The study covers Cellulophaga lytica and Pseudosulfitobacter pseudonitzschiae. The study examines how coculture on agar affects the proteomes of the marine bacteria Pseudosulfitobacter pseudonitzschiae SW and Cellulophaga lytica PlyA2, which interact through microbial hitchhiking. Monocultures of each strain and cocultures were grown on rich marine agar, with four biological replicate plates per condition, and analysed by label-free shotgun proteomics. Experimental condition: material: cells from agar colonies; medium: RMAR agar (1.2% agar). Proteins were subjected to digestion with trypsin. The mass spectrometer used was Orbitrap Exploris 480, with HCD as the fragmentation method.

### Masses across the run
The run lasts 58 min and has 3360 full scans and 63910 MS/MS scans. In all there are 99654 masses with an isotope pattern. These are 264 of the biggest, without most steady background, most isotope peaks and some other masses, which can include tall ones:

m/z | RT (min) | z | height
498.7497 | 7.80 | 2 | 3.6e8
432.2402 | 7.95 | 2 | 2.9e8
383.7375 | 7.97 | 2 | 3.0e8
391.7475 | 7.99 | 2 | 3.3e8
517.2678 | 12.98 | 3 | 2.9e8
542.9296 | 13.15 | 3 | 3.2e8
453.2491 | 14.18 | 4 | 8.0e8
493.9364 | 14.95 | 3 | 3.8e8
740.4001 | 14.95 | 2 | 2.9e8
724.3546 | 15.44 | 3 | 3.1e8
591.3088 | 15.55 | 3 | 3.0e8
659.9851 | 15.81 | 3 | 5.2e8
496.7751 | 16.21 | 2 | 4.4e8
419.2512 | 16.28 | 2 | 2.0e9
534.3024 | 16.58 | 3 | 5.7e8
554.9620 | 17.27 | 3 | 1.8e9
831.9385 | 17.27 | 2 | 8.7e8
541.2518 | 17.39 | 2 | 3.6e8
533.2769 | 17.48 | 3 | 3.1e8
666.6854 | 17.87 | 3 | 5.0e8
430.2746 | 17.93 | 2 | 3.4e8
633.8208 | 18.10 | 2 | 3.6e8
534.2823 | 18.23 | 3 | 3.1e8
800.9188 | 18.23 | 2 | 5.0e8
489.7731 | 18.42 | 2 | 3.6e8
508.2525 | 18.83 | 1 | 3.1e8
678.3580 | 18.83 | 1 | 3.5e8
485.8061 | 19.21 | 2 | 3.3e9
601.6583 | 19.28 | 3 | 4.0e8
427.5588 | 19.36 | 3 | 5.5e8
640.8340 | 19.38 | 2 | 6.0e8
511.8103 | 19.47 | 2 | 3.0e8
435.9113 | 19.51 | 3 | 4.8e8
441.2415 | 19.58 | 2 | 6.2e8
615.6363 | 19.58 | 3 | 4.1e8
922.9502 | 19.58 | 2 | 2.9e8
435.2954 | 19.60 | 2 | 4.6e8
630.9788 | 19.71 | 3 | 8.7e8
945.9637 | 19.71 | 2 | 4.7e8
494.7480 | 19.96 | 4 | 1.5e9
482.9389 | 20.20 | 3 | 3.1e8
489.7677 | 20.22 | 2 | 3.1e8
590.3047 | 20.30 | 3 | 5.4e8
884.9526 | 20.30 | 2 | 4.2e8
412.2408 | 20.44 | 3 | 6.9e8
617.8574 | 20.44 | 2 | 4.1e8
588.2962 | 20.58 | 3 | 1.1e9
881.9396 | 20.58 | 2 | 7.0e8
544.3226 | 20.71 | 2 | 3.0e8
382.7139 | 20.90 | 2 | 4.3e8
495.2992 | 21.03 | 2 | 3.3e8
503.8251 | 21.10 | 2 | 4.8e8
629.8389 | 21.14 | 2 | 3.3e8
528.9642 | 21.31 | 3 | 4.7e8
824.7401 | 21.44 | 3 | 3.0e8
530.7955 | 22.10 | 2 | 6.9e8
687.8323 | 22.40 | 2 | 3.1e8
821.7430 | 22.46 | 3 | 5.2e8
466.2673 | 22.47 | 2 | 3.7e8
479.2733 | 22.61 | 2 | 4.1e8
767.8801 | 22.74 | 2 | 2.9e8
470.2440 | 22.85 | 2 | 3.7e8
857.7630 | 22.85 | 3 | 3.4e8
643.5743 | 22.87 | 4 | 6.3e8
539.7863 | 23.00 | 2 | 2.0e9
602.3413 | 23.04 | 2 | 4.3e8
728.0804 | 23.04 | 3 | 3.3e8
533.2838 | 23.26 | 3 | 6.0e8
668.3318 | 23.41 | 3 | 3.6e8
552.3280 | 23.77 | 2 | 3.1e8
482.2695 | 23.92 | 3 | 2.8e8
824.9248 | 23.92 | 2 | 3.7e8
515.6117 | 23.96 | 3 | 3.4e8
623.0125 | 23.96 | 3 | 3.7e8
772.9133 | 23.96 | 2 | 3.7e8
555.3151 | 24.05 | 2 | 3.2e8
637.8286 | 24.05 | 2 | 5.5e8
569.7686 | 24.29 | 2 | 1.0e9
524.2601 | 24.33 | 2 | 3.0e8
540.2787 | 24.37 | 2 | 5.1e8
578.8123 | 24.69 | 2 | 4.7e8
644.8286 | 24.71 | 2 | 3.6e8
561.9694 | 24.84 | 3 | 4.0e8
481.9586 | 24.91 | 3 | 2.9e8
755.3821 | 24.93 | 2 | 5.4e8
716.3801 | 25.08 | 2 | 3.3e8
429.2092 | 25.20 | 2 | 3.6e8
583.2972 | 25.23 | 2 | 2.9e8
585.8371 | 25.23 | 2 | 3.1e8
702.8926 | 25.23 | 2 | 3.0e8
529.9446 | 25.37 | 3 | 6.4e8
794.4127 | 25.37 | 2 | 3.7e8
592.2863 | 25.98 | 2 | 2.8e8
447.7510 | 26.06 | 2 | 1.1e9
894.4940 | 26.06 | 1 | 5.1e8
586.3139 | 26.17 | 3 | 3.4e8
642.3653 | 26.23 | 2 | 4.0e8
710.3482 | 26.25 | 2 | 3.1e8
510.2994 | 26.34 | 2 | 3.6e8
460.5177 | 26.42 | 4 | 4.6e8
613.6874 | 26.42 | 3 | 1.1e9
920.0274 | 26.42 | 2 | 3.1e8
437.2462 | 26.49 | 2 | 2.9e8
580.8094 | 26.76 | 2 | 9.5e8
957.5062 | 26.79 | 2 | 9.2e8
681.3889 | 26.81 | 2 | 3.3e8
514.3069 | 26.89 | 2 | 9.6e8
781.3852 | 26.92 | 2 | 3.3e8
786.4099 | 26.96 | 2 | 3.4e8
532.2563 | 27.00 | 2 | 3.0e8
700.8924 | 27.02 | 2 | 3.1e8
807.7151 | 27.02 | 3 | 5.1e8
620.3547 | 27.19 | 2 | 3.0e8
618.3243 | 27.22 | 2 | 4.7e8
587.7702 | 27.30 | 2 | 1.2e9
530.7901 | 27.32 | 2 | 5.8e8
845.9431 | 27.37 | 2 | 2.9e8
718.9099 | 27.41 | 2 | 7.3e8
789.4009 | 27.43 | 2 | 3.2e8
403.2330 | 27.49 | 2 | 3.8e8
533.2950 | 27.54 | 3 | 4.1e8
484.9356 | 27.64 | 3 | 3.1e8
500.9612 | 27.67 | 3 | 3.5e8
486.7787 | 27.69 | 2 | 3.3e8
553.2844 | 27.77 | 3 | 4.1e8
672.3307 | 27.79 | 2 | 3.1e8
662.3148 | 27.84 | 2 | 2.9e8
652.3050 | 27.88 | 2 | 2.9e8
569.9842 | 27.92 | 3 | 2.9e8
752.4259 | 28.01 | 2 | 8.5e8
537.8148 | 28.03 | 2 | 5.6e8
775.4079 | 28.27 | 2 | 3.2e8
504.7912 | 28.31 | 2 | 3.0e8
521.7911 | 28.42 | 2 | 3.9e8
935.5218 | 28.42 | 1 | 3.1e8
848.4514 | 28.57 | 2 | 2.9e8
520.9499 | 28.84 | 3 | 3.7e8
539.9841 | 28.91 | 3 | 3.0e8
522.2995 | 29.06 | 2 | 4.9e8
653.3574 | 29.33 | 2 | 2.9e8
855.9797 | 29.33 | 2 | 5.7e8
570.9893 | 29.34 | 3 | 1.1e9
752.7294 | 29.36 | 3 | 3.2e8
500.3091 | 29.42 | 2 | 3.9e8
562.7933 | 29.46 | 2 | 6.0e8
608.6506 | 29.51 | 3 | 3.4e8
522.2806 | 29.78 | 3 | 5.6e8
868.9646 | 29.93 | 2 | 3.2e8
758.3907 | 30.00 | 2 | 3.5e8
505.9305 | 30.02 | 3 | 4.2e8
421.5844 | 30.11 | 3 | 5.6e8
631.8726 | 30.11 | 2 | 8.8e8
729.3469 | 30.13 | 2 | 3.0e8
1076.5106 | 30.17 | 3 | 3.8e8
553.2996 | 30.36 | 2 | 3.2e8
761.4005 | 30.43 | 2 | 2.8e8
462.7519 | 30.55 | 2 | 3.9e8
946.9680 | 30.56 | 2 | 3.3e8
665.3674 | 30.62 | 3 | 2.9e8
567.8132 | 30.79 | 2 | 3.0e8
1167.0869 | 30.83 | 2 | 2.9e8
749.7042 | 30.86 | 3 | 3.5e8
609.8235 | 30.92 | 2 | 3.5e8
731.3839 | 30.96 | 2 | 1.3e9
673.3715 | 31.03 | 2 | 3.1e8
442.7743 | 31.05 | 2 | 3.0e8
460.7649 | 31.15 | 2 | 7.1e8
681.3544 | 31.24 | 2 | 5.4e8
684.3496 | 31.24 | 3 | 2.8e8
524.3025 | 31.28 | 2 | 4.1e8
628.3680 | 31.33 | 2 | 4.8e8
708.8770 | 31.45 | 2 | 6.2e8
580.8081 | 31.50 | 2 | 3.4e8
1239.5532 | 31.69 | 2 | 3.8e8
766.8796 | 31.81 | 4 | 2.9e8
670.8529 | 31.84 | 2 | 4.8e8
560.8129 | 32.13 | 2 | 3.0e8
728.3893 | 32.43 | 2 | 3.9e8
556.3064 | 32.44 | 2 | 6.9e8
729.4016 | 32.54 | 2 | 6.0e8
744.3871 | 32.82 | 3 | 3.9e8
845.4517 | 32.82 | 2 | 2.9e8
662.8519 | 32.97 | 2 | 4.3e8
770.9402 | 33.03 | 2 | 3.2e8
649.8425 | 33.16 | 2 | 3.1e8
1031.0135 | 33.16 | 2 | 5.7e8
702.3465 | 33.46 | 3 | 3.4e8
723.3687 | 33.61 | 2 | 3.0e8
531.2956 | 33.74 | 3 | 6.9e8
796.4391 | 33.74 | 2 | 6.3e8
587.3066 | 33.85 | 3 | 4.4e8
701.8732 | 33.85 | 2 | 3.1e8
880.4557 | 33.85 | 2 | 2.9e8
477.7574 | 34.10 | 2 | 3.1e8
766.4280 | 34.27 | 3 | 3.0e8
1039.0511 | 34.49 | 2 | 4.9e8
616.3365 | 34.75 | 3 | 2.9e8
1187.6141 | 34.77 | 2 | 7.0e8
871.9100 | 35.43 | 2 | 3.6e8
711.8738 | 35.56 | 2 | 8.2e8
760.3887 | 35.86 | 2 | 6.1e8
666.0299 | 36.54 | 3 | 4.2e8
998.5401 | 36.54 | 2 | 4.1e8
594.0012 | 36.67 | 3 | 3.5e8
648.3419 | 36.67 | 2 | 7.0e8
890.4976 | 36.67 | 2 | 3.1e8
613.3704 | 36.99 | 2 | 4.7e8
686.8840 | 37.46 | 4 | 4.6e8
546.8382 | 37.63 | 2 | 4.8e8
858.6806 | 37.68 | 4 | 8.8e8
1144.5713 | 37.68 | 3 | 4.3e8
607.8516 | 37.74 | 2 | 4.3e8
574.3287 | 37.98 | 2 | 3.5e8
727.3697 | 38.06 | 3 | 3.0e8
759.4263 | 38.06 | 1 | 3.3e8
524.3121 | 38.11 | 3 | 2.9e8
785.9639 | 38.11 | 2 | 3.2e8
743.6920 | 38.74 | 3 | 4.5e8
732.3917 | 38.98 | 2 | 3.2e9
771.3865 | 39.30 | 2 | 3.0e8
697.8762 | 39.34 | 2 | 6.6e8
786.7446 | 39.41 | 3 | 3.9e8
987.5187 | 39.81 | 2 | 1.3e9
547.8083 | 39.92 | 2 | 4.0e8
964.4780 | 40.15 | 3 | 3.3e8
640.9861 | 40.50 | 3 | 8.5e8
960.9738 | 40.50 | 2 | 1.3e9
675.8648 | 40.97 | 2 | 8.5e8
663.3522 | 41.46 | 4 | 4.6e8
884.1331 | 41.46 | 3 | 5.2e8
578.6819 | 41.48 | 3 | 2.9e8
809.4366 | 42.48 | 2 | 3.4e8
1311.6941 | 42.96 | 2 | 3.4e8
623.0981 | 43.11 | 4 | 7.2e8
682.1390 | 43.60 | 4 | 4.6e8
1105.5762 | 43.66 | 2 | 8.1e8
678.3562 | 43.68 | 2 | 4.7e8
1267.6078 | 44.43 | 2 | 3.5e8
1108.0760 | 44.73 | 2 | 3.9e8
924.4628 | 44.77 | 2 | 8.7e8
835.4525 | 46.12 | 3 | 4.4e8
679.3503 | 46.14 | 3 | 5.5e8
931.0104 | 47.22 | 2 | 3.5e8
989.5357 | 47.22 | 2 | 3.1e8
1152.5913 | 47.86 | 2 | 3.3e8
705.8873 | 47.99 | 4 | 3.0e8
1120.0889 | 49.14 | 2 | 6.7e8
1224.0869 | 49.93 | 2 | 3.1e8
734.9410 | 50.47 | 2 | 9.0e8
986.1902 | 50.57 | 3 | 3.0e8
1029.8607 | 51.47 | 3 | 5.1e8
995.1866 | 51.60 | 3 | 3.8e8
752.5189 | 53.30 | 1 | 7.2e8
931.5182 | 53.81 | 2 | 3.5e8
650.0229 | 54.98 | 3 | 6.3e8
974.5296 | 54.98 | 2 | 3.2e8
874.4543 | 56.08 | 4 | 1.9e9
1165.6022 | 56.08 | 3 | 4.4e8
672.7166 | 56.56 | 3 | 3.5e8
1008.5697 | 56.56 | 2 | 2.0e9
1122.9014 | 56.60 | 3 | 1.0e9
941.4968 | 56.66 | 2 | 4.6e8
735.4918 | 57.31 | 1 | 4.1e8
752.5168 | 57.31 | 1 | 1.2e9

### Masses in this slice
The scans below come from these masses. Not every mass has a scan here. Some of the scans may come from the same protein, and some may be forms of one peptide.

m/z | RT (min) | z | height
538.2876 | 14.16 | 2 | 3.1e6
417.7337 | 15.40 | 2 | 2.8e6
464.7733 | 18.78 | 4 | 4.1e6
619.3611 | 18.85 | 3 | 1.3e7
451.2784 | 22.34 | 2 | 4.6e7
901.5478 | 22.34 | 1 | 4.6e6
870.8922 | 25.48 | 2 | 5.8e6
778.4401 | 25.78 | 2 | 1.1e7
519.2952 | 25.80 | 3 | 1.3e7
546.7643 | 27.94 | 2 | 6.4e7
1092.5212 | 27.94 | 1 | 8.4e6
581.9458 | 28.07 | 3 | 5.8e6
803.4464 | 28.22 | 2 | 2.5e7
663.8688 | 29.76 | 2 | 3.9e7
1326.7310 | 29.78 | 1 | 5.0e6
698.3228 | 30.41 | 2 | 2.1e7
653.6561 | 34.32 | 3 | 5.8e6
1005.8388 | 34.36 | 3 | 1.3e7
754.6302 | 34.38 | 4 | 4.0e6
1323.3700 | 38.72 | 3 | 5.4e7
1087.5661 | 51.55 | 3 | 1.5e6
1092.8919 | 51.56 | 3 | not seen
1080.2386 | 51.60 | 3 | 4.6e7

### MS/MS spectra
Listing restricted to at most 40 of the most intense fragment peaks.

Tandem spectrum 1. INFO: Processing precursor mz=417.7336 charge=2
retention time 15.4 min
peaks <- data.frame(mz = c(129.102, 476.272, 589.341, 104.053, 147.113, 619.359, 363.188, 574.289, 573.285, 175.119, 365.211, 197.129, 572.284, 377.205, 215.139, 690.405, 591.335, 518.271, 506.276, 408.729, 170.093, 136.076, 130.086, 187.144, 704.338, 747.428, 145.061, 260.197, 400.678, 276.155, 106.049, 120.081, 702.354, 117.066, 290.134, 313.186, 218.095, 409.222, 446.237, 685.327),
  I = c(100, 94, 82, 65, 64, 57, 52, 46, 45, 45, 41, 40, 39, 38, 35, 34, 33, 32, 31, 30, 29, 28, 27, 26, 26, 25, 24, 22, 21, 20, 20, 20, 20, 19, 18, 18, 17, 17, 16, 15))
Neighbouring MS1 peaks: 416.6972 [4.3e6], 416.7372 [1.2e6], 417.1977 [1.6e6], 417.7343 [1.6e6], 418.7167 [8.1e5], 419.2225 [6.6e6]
Ions assigned:
m/z 147.11: y1
m/z 276.16: y2
m/z 363.19: y3
m/z 476.27: y4
m/z 690.41: y6
m/z 747.43: y7
m/z 145.06: b2
m/z 129.10: y1-H2O
m/z 130.09: y1-NH3
m/z 365.21: y7-H2O 2+
m/z 117.07: a2
m/z 408.73: precursor-H2O 2+
m/z 409.22: precursor-NH3 2+
Interpretation: SGTLLSEK
Confidence: high
From: Ig-like domain-containing protein (Celly_1322, F0RHA8)

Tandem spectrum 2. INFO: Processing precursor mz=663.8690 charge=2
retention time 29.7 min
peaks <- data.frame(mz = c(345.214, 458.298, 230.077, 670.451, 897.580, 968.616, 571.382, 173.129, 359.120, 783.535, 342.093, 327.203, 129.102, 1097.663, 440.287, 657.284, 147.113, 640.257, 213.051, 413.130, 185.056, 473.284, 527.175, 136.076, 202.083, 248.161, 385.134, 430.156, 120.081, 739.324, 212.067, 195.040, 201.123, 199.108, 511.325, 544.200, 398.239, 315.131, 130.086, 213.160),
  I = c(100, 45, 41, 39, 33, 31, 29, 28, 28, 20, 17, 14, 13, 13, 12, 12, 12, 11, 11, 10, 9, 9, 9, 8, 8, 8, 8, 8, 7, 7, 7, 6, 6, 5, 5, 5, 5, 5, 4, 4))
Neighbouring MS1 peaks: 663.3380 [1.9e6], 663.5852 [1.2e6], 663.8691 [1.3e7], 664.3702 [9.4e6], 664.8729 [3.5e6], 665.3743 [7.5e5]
Ions assigned:
m/z 147.11: y1
m/z 248.16: y2
m/z 345.21: y3
m/z 458.30: y4
m/z 571.38: y5
m/z 670.45: y6
m/z 783.54: y7
m/z 897.58: y8
m/z 968.62: y9
m/z 1097.66: y10
m/z 230.08: b2
m/z 359.12: b3
m/z 430.16: b4
m/z 544.20: b5
m/z 657.28: b6
m/z 129.10: y1-H2O
m/z 130.09: y1-NH3
m/z 327.20: y3-H2O
m/z 440.29: y4-H2O
m/z 212.07: b2-H2O
m/z 213.05: b2-NH3
m/z 342.09: b3-NH3
m/z 413.13: b4-NH3
m/z 527.18: b5-NH3
m/z 640.26: b6-NH3
m/z 739.32: b7-NH3
m/z 202.08: a2
m/z 199.11: internal PT
m/z 213.16: internal LV
m/z 315.13: internal NEA
m/z 398.24: internal ANLV
Interpretation: DNEANLVILPTK
Confidence: high
From: Ig-like domain-containing protein (Celly_1322, F0RHA8)

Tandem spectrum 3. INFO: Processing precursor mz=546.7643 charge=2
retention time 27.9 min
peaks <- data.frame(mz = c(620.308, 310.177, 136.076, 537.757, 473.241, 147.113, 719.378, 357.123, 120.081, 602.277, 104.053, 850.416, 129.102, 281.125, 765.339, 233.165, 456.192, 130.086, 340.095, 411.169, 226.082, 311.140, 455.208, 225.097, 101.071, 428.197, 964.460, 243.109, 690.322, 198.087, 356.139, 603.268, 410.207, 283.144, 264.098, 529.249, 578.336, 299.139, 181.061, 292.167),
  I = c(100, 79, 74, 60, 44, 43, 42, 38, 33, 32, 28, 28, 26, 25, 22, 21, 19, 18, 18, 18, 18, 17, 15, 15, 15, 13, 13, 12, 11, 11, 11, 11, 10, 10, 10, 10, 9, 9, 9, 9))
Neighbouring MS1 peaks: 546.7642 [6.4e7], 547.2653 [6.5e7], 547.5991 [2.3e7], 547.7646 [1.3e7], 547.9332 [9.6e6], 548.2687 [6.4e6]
Ions assigned:
m/z 147.11: y1
m/z 310.18: y2
m/z 473.24: y3
m/z 620.31: y4
m/z 719.38: y5
m/z 850.42: y6
m/z 964.46: y7
m/z 243.11: b2
m/z 129.10: y1-H2O
m/z 130.09: y1-NH3
m/z 292.17: y2-H2O
m/z 225.10: b2-H2O
m/z 226.08: b2-NH3
m/z 356.14: b3-H2O
m/z 357.12: b3-NH3
m/z 455.21: b4-H2O
m/z 456.19: b4-NH3
m/z 602.28: b5-H2O
m/z 765.34: b6-H2O
m/z 101.07: a1
m/z 537.76: precursor-H2O 2+
m/z 283.14: internal FY-CO
m/z 311.14: internal FY
m/z 410.21: internal VFY
m/z 104.05: imm. M
m/z 120.08: imm. F
m/z 136.08: imm. Y
Interpretation: QNMVFYYK
Confidence: high
From: Ig-like domain-containing protein (Celly_1322, F0RHA8)

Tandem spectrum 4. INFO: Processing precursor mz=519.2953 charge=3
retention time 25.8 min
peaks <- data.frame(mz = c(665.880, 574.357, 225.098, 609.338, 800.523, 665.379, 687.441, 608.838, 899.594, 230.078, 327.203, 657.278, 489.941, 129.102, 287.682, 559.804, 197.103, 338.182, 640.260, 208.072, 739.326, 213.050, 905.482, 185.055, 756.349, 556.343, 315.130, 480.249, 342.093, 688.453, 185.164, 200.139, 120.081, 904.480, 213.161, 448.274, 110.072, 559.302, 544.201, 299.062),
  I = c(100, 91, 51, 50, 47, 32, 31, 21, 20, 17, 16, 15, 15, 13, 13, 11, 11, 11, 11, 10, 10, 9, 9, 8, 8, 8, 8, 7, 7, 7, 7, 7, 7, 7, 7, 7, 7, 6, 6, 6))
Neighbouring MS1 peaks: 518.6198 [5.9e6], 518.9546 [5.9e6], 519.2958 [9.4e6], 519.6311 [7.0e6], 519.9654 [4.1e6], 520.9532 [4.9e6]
Against scan 2, this peptide measures about 229.14 Da heavier. The peaks in common include that scan's b2, b5 and b6. Shifted by that mass: that scan's y3 to 574.36 (y5 here), y4 to 687.44 (y6 here), y5 to 800.52 (y7 here), y6 to 899.59 (y8 here).
Ions assigned:
m/z 574.36: y5
m/z 287.68: y5 2+
m/z 687.44: y6
m/z 800.52: y7
m/z 899.59: y8
m/z 230.08: b2
m/z 544.20: b5
m/z 657.28: b6
m/z 756.35: b7
m/z 129.10: y1-H2O
m/z 556.34: y5-H2O
m/z 213.05: b2-NH3
m/z 342.09: b3-NH3
m/z 640.26: b6-NH3
m/z 739.33: b7-NH3
m/z 315.13: internal NEA
m/z 327.20: internal NLV
Interpretation: DNEANLVILPTKTK
Confidence: fairly high
From: Ig-like domain-containing protein (Celly_1322, F0RHA8)

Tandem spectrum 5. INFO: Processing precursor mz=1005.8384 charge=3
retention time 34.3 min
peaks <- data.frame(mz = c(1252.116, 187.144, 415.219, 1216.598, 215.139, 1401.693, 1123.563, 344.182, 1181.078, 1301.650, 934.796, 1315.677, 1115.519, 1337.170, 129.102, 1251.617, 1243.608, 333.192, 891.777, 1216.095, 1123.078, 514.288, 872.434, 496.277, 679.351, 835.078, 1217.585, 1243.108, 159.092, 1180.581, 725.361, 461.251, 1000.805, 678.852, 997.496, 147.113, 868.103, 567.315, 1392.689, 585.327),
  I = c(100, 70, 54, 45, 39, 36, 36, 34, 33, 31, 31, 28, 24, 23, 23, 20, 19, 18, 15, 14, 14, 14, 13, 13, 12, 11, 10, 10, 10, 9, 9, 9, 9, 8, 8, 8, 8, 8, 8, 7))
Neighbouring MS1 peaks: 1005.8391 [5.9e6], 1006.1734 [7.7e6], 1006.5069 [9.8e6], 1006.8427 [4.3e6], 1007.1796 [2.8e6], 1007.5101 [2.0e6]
Ions assigned:
m/z 147.11: y1
m/z 333.19: y2
m/z 461.25: y3
m/z 725.36: y5
m/z 872.43: y6
m/z 1115.52: y8
m/z 1243.61: y9
m/z 678.85: y10 2+
m/z 1180.58: y20 2+
m/z 1216.10: y21 2+
m/z 1251.62: y22 2+
m/z 215.14: b2
m/z 344.18: b3
m/z 415.22: b4
m/z 514.29: b5
m/z 585.33: b6
m/z 129.10: y1-H2O
m/z 1243.11: y22-NH3 2+
m/z 496.28: b5-H2O
m/z 567.32: b6-H2O
m/z 187.14: a2
m/z 159.09: imm. W
m/z 679.35: y10 2+ iso1
Interpretation: TIEAVAADGTKTDVTADLKNEFTYQWK
Confidence: high
From: Ig-like domain-containing protein (Celly_1322, F0RHA8)

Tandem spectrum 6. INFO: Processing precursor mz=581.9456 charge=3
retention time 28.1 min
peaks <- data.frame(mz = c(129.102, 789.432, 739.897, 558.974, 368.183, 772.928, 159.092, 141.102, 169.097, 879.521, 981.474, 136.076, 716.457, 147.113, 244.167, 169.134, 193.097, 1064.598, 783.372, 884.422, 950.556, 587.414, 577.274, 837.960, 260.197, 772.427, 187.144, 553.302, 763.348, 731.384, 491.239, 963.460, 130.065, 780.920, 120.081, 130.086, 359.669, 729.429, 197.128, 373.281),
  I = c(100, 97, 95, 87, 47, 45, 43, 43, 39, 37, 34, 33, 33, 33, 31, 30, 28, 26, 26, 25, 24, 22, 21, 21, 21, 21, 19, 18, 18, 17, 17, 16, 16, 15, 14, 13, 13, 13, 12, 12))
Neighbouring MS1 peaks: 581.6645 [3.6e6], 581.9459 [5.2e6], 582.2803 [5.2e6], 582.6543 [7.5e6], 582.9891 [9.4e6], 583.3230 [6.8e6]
Ions assigned:
m/z 147.11: y1
m/z 244.17: y2
m/z 783.37: y7
m/z 884.42: y8
m/z 981.47: y9
m/z 491.24: y9 2+
m/z 577.27: b5
m/z 763.35: b6
m/z 129.10: y1-H2O
m/z 130.09: y1-NH3
m/z 963.46: y9-H2O
m/z 193.10: a2
m/z 120.08: imm. F
m/z 136.08: imm. Y
m/z 159.09: imm. W
Interpretation: GYKNNWPTSSMSFPK
Confidence: fairly high
From: Ig-like domain-containing protein (Celly_1322, F0RHA8)

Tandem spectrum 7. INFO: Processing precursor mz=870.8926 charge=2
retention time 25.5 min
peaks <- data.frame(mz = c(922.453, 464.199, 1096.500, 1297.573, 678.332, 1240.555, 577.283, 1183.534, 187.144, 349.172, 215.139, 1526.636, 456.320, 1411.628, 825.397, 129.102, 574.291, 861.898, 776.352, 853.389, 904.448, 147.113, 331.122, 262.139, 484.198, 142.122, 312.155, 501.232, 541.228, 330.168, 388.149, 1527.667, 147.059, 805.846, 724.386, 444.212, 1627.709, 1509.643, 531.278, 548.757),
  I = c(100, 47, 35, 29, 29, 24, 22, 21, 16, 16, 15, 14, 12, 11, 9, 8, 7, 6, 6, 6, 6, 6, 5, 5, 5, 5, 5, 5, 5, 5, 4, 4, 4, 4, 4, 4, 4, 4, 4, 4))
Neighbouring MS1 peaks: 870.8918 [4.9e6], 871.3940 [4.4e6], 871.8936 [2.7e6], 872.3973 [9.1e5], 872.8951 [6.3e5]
Ions assigned:
m/z 147.11: y1
m/z 262.14: y2
m/z 349.17: y3
m/z 464.20: y4
m/z 577.28: y5
m/z 678.33: y6
m/z 825.40: y7
m/z 922.45: y8
m/z 1096.50: y9
m/z 548.76: y9 2+
m/z 1183.53: y10
m/z 1240.56: y11
m/z 1297.57: y12
m/z 1411.63: y13
m/z 1526.64: y14
m/z 1627.71: y15
m/z 215.14: b2
m/z 330.17: b3
m/z 444.21: b4
m/z 501.23: b5
m/z 129.10: y1-H2O
m/z 904.45: y8-H2O
m/z 805.85: y15-NH3 2+
m/z 312.16: b3-H2O
m/z 484.20: b5-NH3
m/z 541.23: b6-NH3
m/z 187.14: a2
m/z 861.90: precursor-H2O 2+
m/z 388.15: internal TDNG
m/z 574.29: internal PFTID
Interpretation: ITDNGGSC[+71.0371]PFTIDSDK
Confidence: fairly high
From: Ig-like domain-containing protein (Celly_1322, F0RHA8)

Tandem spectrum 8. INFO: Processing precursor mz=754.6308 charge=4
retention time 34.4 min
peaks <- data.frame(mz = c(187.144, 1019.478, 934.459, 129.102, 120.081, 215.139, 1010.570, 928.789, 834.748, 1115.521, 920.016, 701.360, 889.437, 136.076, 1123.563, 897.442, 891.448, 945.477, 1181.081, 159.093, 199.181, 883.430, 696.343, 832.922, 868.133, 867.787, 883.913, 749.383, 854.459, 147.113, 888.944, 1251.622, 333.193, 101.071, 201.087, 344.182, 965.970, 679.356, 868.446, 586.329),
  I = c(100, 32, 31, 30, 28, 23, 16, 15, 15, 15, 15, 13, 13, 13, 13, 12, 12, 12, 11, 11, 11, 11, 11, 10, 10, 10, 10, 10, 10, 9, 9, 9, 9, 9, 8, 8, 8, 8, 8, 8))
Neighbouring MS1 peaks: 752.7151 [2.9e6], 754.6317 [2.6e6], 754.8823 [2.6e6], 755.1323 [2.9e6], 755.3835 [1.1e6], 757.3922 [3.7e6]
Same neutral mass as scan 5, at another charge and at about the same time. Shared peaks include that scan's b2, b3, y1, y2, y8 and y22 2+.
Ions assigned:
m/z 147.11: y1
m/z 333.19: y2
m/z 1115.52: y8
m/z 696.34: y17 3+
m/z 1251.62: y22 2+
m/z 834.75: y22 3+
m/z 891.45: y24 3+
m/z 934.46: y25 3+
m/z 215.14: b2
m/z 344.18: b3
m/z 129.10: y1-H2O
m/z 187.14: a2
m/z 201.09: internal EA
m/z 101.07: imm. Q
m/z 120.08: imm. F
m/z 136.08: imm. Y
m/z 159.09: imm. W
Interpretation: TIEAVAADGTKTDVTADLKNEFTYQWK
Confidence: fairly high
From: Ig-like domain-containing protein (Celly_1322, F0RHA8)

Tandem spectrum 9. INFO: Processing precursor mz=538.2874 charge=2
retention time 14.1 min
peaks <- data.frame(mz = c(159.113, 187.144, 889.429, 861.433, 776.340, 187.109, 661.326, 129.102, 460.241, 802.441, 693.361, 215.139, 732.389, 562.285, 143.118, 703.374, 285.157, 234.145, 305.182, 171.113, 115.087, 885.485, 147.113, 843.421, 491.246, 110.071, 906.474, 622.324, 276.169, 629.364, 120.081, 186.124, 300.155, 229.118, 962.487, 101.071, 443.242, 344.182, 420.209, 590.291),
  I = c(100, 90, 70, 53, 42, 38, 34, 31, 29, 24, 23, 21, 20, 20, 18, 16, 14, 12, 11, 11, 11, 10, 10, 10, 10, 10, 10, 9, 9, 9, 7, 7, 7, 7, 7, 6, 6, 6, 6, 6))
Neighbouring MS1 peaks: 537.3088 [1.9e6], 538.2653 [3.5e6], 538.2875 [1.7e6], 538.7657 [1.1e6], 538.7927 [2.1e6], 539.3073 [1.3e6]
Relative to scan 5, the neutral mass is about 1939.93 Da lighter. The peaks in common include that scan's b2, b3 and y1.
Ions assigned:
m/z 147.11: y1
m/z 305.18: y3
m/z 420.21: y4
m/z 491.25: y5
m/z 562.29: y6
m/z 732.39: y8
m/z 861.43: y9
m/z 215.14: b2
m/z 344.18: b3
m/z 129.10: y1-H2O
m/z 843.42: y9-H2O
m/z 187.14: a2
m/z 300.16: internal EAV
Interpretation: TIEAVAADGTK
Confidence: high
From: Ig-like domain-containing protein (Celly_1322, F0RHA8)

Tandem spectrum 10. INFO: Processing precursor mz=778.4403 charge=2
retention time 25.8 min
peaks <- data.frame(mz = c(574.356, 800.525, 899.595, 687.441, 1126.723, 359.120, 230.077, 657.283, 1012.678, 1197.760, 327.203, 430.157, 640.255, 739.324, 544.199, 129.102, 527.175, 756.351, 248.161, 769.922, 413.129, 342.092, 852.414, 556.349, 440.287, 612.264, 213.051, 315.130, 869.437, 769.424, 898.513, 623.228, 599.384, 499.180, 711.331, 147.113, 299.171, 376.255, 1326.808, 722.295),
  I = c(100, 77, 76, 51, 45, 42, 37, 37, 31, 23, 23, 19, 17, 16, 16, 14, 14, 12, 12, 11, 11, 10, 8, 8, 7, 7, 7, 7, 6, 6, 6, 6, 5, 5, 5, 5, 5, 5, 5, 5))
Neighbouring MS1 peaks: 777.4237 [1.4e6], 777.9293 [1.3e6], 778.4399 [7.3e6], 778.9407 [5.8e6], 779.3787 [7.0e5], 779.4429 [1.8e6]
Same neutral mass as scan 4, at another charge and at about the same time. The peaks in common include scan 4's b2, b5, b6, b7, y5, y6, y7 and y8.
Ions assigned:
m/z 147.11: y1
m/z 248.16: y2
m/z 376.26: y3
m/z 574.36: y5
m/z 687.44: y6
m/z 800.53: y7
m/z 899.60: y8
m/z 1012.68: y9
m/z 1126.72: y10
m/z 1197.76: y11
m/z 599.38: y11 2+
m/z 1326.81: y12
m/z 230.08: b2
m/z 359.12: b3
m/z 430.16: b4
m/z 544.20: b5
m/z 657.28: b6
m/z 756.35: b7
m/z 869.44: b8
m/z 129.10: y1-H2O
m/z 556.35: y5-H2O
m/z 213.05: b2-NH3
m/z 342.09: b3-NH3
m/z 413.13: b4-NH3
m/z 527.18: b5-NH3
m/z 640.26: b6-NH3
m/z 739.32: b7-NH3
m/z 852.41: b8-NH3
m/z 769.92: precursor-NH3 2+
m/z 299.17: internal ANL
m/z 315.13: internal NEA
m/z 327.20: internal NLV
m/z 440.29: internal NLVI
Interpretation: DNEANLVILPTKTK
Confidence: high
From: Ig-like domain-containing protein (Celly_1322, F0RHA8)

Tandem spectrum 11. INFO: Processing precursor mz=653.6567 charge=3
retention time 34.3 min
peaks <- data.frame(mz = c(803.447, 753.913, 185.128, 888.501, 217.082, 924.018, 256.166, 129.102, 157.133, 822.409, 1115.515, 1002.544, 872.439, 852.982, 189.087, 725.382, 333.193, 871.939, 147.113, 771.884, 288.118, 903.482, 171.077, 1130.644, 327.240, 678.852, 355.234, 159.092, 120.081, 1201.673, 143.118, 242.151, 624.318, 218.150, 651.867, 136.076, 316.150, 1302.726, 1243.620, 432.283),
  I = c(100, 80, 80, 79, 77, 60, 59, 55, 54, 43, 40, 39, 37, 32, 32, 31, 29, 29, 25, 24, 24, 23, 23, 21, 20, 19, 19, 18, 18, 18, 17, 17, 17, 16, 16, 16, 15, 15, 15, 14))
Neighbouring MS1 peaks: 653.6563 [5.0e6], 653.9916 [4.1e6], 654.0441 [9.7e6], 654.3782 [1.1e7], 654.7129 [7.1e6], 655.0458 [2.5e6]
Relative to scan 5, this peptide measures about 1056.55 Da lighter. Shared peaks include that scan's y1, y2, y6, y8, y9 and y10 2+.
Ions assigned:
m/z 147.11: y1
m/z 333.19: y2
m/z 624.32: y4
m/z 872.44: y6
m/z 1115.52: y8
m/z 1243.62: y9
m/z 678.85: y10 2+
m/z 771.88: y12 2+
m/z 822.41: y13 2+
m/z 871.94: y14 2+
m/z 217.08: b2
m/z 316.15: b3
m/z 129.10: y1-H2O
m/z 189.09: a2
m/z 288.12: internal TAD
m/z 120.08: imm. F
m/z 136.08: imm. Y
m/z 159.09: imm. W
Interpretation: TDVTADLKNEFTYQWK
Confidence: high
From: Ig-like domain-containing protein (Celly_1322, F0RHA8)
Probably mixed in: IAAVVGFTAKVDNIETLAK/3 at m/z 654.05, with b2 185.13, y2 218.15, b3 256.17, b4 355.23, y4 432.28, y8 903.48, y9 1002.54, y10 1130.64, y11 1201.67, y12 1302.73

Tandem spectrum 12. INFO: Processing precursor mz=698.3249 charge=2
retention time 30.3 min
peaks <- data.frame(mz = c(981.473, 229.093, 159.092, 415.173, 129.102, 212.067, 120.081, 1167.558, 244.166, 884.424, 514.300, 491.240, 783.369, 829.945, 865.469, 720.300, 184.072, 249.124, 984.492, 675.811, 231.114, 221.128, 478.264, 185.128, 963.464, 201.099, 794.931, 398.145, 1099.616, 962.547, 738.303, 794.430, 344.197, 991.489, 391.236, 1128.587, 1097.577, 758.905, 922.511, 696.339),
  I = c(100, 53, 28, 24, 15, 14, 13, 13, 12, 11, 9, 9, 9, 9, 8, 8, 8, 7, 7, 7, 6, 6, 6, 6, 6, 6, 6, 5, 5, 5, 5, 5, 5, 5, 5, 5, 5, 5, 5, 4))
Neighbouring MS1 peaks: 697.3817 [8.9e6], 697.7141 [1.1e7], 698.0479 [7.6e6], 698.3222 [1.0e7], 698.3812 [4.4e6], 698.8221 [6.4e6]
Relative to scan 6, this peptide measures about 348.18 Da lighter. Shared peaks include scan 6's y2, y7, y8, y9 and y9 2+. Moved by the same mass: that scan's b5 to 229.09 (b2 here), b6 to 415.17 (b3 here).
Ions assigned:
m/z 244.17: y2
m/z 391.24: y3
m/z 478.26: y4
m/z 696.34: y6
m/z 783.37: y7
m/z 884.42: y8
m/z 981.47: y9
m/z 491.24: y9 2+
m/z 1167.56: y10
m/z 229.09: b2
m/z 415.17: b3
m/z 129.10: y1-H2O
m/z 963.46: y9-H2O
m/z 212.07: b2-NH3
m/z 398.15: b3-NH3
m/z 201.10: a2
m/z 120.08: imm. F
m/z 159.09: imm. W
Interpretation: NNWPTSSMSFPK
Confidence: high
From: Ig-like domain-containing protein (Celly_1322, F0RHA8)

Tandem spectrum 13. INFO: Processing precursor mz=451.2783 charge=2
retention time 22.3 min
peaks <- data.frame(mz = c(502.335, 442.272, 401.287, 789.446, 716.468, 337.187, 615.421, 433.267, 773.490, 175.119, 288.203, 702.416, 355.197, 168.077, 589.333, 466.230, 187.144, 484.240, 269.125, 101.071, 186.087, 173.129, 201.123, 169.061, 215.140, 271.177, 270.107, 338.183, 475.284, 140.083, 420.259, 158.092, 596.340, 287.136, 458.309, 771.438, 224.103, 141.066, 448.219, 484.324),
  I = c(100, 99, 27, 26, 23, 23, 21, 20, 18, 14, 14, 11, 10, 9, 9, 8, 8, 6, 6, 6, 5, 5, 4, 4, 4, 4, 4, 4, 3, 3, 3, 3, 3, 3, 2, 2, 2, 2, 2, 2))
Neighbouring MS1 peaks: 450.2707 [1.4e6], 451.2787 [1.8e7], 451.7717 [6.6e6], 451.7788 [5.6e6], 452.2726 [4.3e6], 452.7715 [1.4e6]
Ions assigned:
m/z 175.12: y1
m/z 288.20: y2
m/z 401.29: y3
m/z 502.34: y4
m/z 615.42: y5
m/z 716.47: y6
m/z 773.49: y7
m/z 186.09: b2
m/z 287.14: b3
m/z 271.18: y2-NH3
m/z 484.32: y4-H2O
m/z 168.08: b2-H2O
m/z 169.06: b2-NH3
m/z 269.13: b3-H2O
m/z 270.11: b3-NH3
m/z 484.24: b5-NH3
m/z 596.34: b6-H2O
m/z 101.07: a1
m/z 158.09: a2
m/z 442.27: precursor-H2O 2+
m/z 187.14: internal TI-CO
m/z 215.14: internal TI
Interpretation: QGTITIIR
Confidence: high
From: Ig-like domain-containing protein (Celly_1322, F0RHA8)

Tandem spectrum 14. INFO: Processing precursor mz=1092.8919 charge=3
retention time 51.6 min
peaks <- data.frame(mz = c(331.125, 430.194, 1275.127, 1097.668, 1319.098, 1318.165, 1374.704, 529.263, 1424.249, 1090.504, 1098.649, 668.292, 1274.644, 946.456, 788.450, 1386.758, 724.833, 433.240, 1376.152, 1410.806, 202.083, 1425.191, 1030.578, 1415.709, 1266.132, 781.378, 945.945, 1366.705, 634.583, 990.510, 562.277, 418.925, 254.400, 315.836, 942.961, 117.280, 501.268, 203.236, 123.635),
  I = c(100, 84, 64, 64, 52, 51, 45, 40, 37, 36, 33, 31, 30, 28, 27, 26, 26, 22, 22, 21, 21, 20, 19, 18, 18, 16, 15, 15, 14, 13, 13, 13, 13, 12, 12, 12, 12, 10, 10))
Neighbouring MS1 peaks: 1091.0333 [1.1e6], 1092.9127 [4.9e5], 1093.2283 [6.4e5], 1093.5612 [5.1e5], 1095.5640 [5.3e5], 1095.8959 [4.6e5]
Ions assigned:
m/z 433.24: y4
m/z 562.28: y5
m/z 788.45: y7
m/z 1097.67: y10
m/z 1386.76: y13
m/z 1274.64: y23 2+
m/z 1318.17: y24 2+
m/z 1374.70: y25 2+
m/z 1424.25: y26 2+
m/z 202.08: b2
m/z 331.13: b3
m/z 430.19: b4
m/z 529.26: b5
m/z 1266.13: y23-NH3 2+
m/z 1415.71: y26-NH3 2+
m/z 501.27: a5
Interpretation: SNEVVISPLNEDLITLDSSDPVILIEGQTK with a potassium ion in place of a proton (+37.956 Da) (unlocalised)
Confidence: low
From: Ig-like domain-containing protein (Celly_1322, F0RHA8), if the peptide is right

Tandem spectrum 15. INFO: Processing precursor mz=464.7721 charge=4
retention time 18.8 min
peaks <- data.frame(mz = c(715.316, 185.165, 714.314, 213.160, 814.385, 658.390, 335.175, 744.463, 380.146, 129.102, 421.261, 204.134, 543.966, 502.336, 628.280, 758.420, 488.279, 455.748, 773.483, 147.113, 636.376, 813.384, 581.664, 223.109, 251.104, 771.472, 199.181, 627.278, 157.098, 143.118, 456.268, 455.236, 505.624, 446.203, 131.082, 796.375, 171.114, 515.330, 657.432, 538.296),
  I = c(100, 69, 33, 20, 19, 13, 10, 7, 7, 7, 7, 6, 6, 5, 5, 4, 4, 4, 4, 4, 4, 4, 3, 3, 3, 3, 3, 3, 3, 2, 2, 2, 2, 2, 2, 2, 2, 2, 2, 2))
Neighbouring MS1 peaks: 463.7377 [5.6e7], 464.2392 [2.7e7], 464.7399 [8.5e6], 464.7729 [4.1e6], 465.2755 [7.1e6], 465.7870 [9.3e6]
Ions assigned:
m/z 502.34: y4
m/z 773.48: y7
m/z 515.33: y9 2+
m/z 636.38: y12 2+
m/z 505.62: y14 3+
m/z 543.97: y15 3+
m/z 581.66: y16 3+
m/z 199.18: a2
Interpretation: IIDDKGGQKQGTITIIR
Confidence: fairly high
From: Ig-like domain-containing protein (Celly_1322, F0RHA8)
Probably mixed in: LVSYEMGK/2 at m/z 463.74, with y1 147.11, y2 204.13, b2 213.16, y3 335.18, y5 627.28, y6 714.31, y7 813.38

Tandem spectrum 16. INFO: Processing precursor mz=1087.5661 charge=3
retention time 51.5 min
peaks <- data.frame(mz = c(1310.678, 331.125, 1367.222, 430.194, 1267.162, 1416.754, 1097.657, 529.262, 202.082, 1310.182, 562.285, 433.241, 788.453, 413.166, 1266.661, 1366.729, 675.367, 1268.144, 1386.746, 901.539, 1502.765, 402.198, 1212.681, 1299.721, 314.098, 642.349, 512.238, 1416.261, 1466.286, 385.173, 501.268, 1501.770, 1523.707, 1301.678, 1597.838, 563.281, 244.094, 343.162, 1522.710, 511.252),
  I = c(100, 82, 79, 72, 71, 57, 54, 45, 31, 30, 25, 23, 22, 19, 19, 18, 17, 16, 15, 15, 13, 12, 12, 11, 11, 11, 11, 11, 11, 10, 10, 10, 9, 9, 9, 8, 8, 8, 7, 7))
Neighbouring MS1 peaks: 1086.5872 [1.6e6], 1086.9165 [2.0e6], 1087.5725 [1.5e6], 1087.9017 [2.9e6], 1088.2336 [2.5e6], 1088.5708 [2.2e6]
Ions assigned:
m/z 433.24: y4
m/z 562.29: y5
m/z 675.37: y6
m/z 788.45: y7
m/z 901.54: y8
m/z 1097.66: y10
m/z 1212.68: y11
m/z 1299.72: y12
m/z 1386.75: y13
m/z 1501.77: y14
m/z 1266.66: y23 2+
m/z 1310.18: y24 2+
m/z 1366.73: y25 2+
m/z 1416.26: y26 2+
m/z 202.08: b2
m/z 331.13: b3
m/z 430.19: b4
m/z 529.26: b5
m/z 642.35: b6
m/z 1597.84: y15-NH3
m/z 1301.68: y24-NH3 2+
m/z 314.10: b3-NH3
m/z 413.17: b4-NH3
m/z 511.25: b5-H2O
m/z 512.24: b5-NH3
m/z 402.20: a4
m/z 501.27: a5
m/z 244.09: internal NE
m/z 343.16: internal NEV
m/z 1502.77: y14 iso1
Interpretation: SNEVVISPLNEDLITLDSSDPVILIEGQTK, carrying a sodium ion in place of a proton (+21.982 Da) at an undetermined site
Confidence: fairly high
From: Ig-like domain-containing protein (Celly_1322, F0RHA8)

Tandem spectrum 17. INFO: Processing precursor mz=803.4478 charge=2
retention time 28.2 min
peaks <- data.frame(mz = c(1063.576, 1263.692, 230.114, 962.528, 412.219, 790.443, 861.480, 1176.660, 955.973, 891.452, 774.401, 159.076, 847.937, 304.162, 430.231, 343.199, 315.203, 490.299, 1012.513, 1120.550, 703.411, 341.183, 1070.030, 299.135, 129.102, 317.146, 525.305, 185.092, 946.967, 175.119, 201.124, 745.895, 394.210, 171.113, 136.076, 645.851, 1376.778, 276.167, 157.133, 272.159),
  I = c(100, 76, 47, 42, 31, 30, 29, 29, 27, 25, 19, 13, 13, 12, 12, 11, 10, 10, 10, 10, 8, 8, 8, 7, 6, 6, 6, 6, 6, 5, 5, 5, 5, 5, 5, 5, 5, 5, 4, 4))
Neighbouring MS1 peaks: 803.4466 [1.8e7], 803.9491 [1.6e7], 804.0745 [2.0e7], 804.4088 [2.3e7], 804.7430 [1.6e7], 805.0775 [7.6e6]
Ions assigned:
m/z 175.12: y1
m/z 276.17: y2
m/z 490.30: y4
m/z 703.41: y6
m/z 790.44: y7
m/z 861.48: y8
m/z 962.53: y9
m/z 1063.58: y10
m/z 1176.66: y11
m/z 1263.69: y12
m/z 1376.78: y13
m/z 159.08: b2
m/z 230.11: b3
m/z 343.20: b4
m/z 430.23: b5
m/z 412.22: b5-H2O
m/z 525.31: b6-H2O
m/z 315.20: a4
m/z 201.12: internal IS
m/z 272.16: internal AIS
Interpretation: SAAISITTASNVTLTR
Confidence: high
From: Ig-like domain-containing protein (Celly_1322, F0RHA8)

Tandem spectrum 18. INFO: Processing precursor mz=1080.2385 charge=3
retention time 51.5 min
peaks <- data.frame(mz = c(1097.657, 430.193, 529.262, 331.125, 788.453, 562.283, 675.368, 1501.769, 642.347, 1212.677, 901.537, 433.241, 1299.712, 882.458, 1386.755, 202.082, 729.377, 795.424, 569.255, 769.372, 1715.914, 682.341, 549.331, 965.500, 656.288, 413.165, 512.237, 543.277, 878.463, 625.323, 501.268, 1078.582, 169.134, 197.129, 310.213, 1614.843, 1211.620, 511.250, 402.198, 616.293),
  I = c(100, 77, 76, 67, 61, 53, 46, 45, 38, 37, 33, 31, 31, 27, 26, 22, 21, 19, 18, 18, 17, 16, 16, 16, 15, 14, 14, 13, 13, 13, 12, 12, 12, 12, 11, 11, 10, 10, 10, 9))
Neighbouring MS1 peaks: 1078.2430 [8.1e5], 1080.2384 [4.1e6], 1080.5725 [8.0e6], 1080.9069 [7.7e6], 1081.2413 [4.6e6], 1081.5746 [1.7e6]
Relative to scan 16, this peptide measures about 21.98 Da lighter. The peaks in common include scan 16's y6, y7, y8, y10, y11, y12, y13 and y14.
Ions assigned:
m/z 433.24: y4
m/z 562.28: y5
m/z 675.37: y6
m/z 788.45: y7
m/z 901.54: y8
m/z 1097.66: y10
m/z 549.33: y10 2+
m/z 1212.68: y11
m/z 1299.71: y12
m/z 1386.76: y13
m/z 1501.77: y14
m/z 1715.91: y16
m/z 202.08: b2
m/z 331.13: b3
m/z 430.19: b4
m/z 529.26: b5
m/z 642.35: b6
m/z 729.38: b7
m/z 413.17: b4-NH3
m/z 511.25: b5-H2O
m/z 512.24: b5-NH3
m/z 625.32: b6-NH3
m/z 402.20: a4
m/z 501.27: a5
m/z 169.13: internal PV-CO
m/z 197.13: internal PV
m/z 310.21: internal PVI
m/z 569.26: internal PLNED
m/z 682.34: internal PLNEDL
Interpretation: SNEVVISPLNEDLITLDSSDPVILIEGQTK
Confidence: high
From: Ig-like domain-containing protein (Celly_1322, F0RHA8)

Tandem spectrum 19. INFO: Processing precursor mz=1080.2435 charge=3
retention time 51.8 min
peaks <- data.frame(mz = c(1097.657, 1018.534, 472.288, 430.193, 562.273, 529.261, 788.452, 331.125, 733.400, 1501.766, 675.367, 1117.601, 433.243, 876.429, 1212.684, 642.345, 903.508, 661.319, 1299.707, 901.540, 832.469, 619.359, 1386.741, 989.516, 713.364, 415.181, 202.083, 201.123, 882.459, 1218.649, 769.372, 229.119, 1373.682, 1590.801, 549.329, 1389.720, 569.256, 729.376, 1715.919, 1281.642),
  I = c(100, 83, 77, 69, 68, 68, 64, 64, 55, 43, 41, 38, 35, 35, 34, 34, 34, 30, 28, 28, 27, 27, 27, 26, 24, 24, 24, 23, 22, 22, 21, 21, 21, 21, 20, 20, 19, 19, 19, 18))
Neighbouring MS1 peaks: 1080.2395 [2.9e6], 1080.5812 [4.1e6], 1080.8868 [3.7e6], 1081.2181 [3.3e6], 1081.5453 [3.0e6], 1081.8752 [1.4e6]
The same precursor as scan 18 and at about the same time. The peaks in common include scan 18's y8, y10, y10 2+, y11, y12, y13, y14 and y16.
Ions assigned:
m/z 433.24: y4
m/z 675.37: y6
m/z 788.45: y7
m/z 901.54: y8
m/z 1097.66: y10
m/z 549.33: y10 2+
m/z 1212.68: y11
m/z 1299.71: y12
m/z 1386.74: y13
m/z 1501.77: y14
m/z 1715.92: y16
m/z 202.08: b2
m/z 331.13: b3
m/z 430.19: b4
m/z 529.26: b5
m/z 642.35: b6
m/z 729.38: b7
m/z 201.12: internal IS
m/z 569.26: internal PLNED
Interpretation: SNEVVISPLNEDLITLDSSDPVILIEGQTK
Confidence: high
From: Ig-like domain-containing protein (Celly_1322, F0RHA8)
Probably mixed in: DIADFVPNKIMEYINSGNTVDAVNFPSIR/3 at m/z 1080.54, with b2 229.12, b4 415.18, y4 472.29, y5 619.36, b6 661.32, y6 733.40, y7 832.47, y8 903.51, y9 1018.53, y10 1117.60, y11 1218.65, b12 1373.68, y13 1389.72

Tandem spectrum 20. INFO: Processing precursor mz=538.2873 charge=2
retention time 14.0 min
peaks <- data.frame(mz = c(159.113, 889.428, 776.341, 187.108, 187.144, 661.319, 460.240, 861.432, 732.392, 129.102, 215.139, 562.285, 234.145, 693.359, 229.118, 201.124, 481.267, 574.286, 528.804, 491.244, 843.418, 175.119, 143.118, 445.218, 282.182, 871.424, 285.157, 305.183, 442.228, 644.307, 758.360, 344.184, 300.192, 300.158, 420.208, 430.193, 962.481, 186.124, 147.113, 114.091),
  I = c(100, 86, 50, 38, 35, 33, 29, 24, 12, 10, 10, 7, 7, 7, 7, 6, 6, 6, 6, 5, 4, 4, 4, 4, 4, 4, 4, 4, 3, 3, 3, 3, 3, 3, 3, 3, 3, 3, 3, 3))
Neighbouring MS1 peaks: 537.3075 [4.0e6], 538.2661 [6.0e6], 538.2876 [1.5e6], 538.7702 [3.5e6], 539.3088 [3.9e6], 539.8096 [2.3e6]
Same precursor as scan 9 and at about the same time. Shared peaks include scan 9's b3, y1, y3, y4, y5, y6, y8 and y9.
Ions assigned:
m/z 147.11: y1
m/z 305.18: y3
m/z 420.21: y4
m/z 491.24: y5
m/z 562.29: y6
m/z 732.39: y8
m/z 861.43: y9
m/z 215.14: b2
m/z 344.18: b3
m/z 129.10: y1-H2O
m/z 843.42: y9-H2O
m/z 187.14: a2
Interpretation: TIEAVAADGTK
Confidence: high
From: Ig-like domain-containing protein (Celly_1322, F0RHA8)

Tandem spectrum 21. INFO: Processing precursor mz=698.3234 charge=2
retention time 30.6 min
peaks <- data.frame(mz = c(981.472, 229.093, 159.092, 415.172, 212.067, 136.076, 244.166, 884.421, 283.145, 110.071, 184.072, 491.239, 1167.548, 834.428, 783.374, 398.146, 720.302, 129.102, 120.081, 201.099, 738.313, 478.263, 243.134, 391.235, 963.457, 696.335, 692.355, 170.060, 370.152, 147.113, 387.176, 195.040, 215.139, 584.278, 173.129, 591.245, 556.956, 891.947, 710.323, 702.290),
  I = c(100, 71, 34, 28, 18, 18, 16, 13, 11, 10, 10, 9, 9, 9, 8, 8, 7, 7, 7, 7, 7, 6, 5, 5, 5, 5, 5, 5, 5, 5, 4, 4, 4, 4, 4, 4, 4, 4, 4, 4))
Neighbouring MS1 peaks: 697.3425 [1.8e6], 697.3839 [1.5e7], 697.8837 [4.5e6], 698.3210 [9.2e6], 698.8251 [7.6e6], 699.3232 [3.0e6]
Same precursor as scan 12 and at about the same time. The peaks in common include scan 12's y3, y4, y6, y7, y8, y9, y9 2+ and y10.
Ions assigned:
m/z 147.11: y1
m/z 244.17: y2
m/z 391.24: y3
m/z 478.26: y4
m/z 696.34: y6
m/z 783.37: y7
m/z 884.42: y8
m/z 981.47: y9
m/z 491.24: y9 2+
m/z 1167.55: y10
m/z 584.28: y10 2+
m/z 229.09: b2
m/z 415.17: b3
m/z 129.10: y1-H2O
m/z 963.46: y9-H2O
m/z 212.07: b2-NH3
m/z 398.15: b3-NH3
m/z 201.10: a2
m/z 387.18: a3
m/z 591.25: internal PTSSMS
m/z 120.08: imm. F
m/z 159.09: imm. W
Interpretation: NNWPTSSMSFPK
Confidence: high
From: Ig-like domain-containing protein (Celly_1322, F0RHA8)

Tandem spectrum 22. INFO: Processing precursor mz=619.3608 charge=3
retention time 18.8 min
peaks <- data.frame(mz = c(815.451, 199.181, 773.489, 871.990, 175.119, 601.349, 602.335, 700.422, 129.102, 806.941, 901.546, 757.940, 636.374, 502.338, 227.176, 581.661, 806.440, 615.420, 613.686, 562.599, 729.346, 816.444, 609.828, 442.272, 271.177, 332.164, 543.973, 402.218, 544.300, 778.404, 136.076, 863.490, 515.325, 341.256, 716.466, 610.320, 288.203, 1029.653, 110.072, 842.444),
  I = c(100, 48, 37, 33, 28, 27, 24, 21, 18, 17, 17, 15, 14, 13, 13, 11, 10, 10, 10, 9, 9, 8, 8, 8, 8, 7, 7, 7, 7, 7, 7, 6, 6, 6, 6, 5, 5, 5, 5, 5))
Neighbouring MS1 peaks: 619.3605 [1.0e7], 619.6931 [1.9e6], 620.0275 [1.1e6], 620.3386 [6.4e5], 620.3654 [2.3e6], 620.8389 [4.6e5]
Same neutral mass as scan 15, in a different charge state and at about the same time. Shared peaks include scan 15's y4, y7, y9 2+, y12 2+, y15 3+ and y16 3+.
Ions assigned:
m/z 175.12: y1
m/z 288.20: y2
m/z 502.34: y4
m/z 615.42: y5
m/z 716.47: y6
m/z 773.49: y7
m/z 901.55: y8
m/z 1029.65: y9
m/z 515.33: y9 2+
m/z 636.37: y12 2+
m/z 700.42: y13 2+
m/z 757.94: y14 2+
m/z 815.45: y15 2+
m/z 543.97: y15 3+
m/z 871.99: y16 2+
m/z 581.66: y16 3+
m/z 227.18: b2
m/z 271.18: y2-NH3
m/z 442.27: y8-H2O 2+
m/z 806.44: y15-H2O 2+
m/z 806.94: y15-NH3 2+
m/z 863.49: y16-NH3 2+
m/z 199.18: a2
m/z 613.69: precursor-NH3 3+
Interpretation: IIDDKGGQKQGTITIIR
Confidence: high
From: Ig-like domain-containing protein (Celly_1322, F0RHA8)

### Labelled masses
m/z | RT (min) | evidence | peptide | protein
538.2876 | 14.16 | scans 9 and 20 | TIEAVAADGTK | Ig-like domain-containing protein (F0RHA8)
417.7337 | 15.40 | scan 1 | SGTLLSEK | Ig-like domain-containing protein (F0RHA8)
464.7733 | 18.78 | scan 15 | IIDDKGGQKQGTITIIR | Ig-like domain-containing protein (F0RHA8)
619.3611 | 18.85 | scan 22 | IIDDKGGQKQGTITIIR | Ig-like domain-containing protein (F0RHA8)
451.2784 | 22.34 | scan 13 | QGTITIIR | Ig-like domain-containing protein (F0RHA8)
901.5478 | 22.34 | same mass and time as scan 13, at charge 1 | QGTITIIR | Ig-like domain-containing protein (F0RHA8)
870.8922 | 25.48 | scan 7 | ITDNGGSC[+71.0371]PFTIDSDK | Ig-like domain-containing protein (F0RHA8)
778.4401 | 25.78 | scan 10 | DNEANLVILPTKTK | Ig-like domain-containing protein (F0RHA8)
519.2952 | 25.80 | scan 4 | DNEANLVILPTKTK | Ig-like domain-containing protein (F0RHA8)
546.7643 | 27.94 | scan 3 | QNMVFYYK | Ig-like domain-containing protein (F0RHA8)
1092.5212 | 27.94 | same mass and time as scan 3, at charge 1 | QNMVFYYK | Ig-like domain-containing protein (F0RHA8)
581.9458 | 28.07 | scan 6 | GYKNNWPTSSMSFPK | Ig-like domain-containing protein (F0RHA8)
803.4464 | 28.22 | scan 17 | SAAISITTASNVTLTR | Ig-like domain-containing protein (F0RHA8)
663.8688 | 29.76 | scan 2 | DNEANLVILPTK | Ig-like domain-containing protein (F0RHA8)
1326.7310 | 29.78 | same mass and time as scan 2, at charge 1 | DNEANLVILPTK | Ig-like domain-containing protein (F0RHA8)
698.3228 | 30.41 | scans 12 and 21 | NNWPTSSMSFPK | Ig-like domain-containing protein (F0RHA8)
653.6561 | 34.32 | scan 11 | TDVTADLKNEFTYQWK | Ig-like domain-containing protein (F0RHA8)
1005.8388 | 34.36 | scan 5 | TIEAVAADGTKTDVTADLKNEFTYQWK | Ig-like domain-containing protein (F0RHA8)
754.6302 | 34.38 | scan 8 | TIEAVAADGTKTDVTADLKNEFTYQWK | Ig-like domain-containing protein (F0RHA8)
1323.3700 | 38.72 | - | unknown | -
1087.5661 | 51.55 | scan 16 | SNEVVISPLNEDLITLDSSDPVILIEGQTK + a sodium ion in place of a proton (+21.982 Da) (site open) | Ig-like domain-containing protein (F0RHA8)
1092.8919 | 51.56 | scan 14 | SNEVVISPLNEDLITLDSSDPVILIEGQTK + a potassium ion in place of a proton (+37.956 Da) (site open) (only a guess) | Ig-like domain-containing protein (F0RHA8), if the peptide is right
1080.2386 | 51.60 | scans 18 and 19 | SNEVVISPLNEDLITLDSSDPVILIEGQTK | Ig-like domain-containing protein (F0RHA8)

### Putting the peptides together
- Scans 1, 2, 3, 4, 5, 6, 7, 8, 9, 10, 11, 12, 13, 15, 16, 17, 18, 19, 20, 21 and 22: 14 peptides of Ig-like domain-containing protein (Celly_1322, F0RHA8). These scans cover residues 192-199, 317-346, 388-403, 436-462, 580-609 and 712-751 of its 751 residues. Scan 14 may belong here too.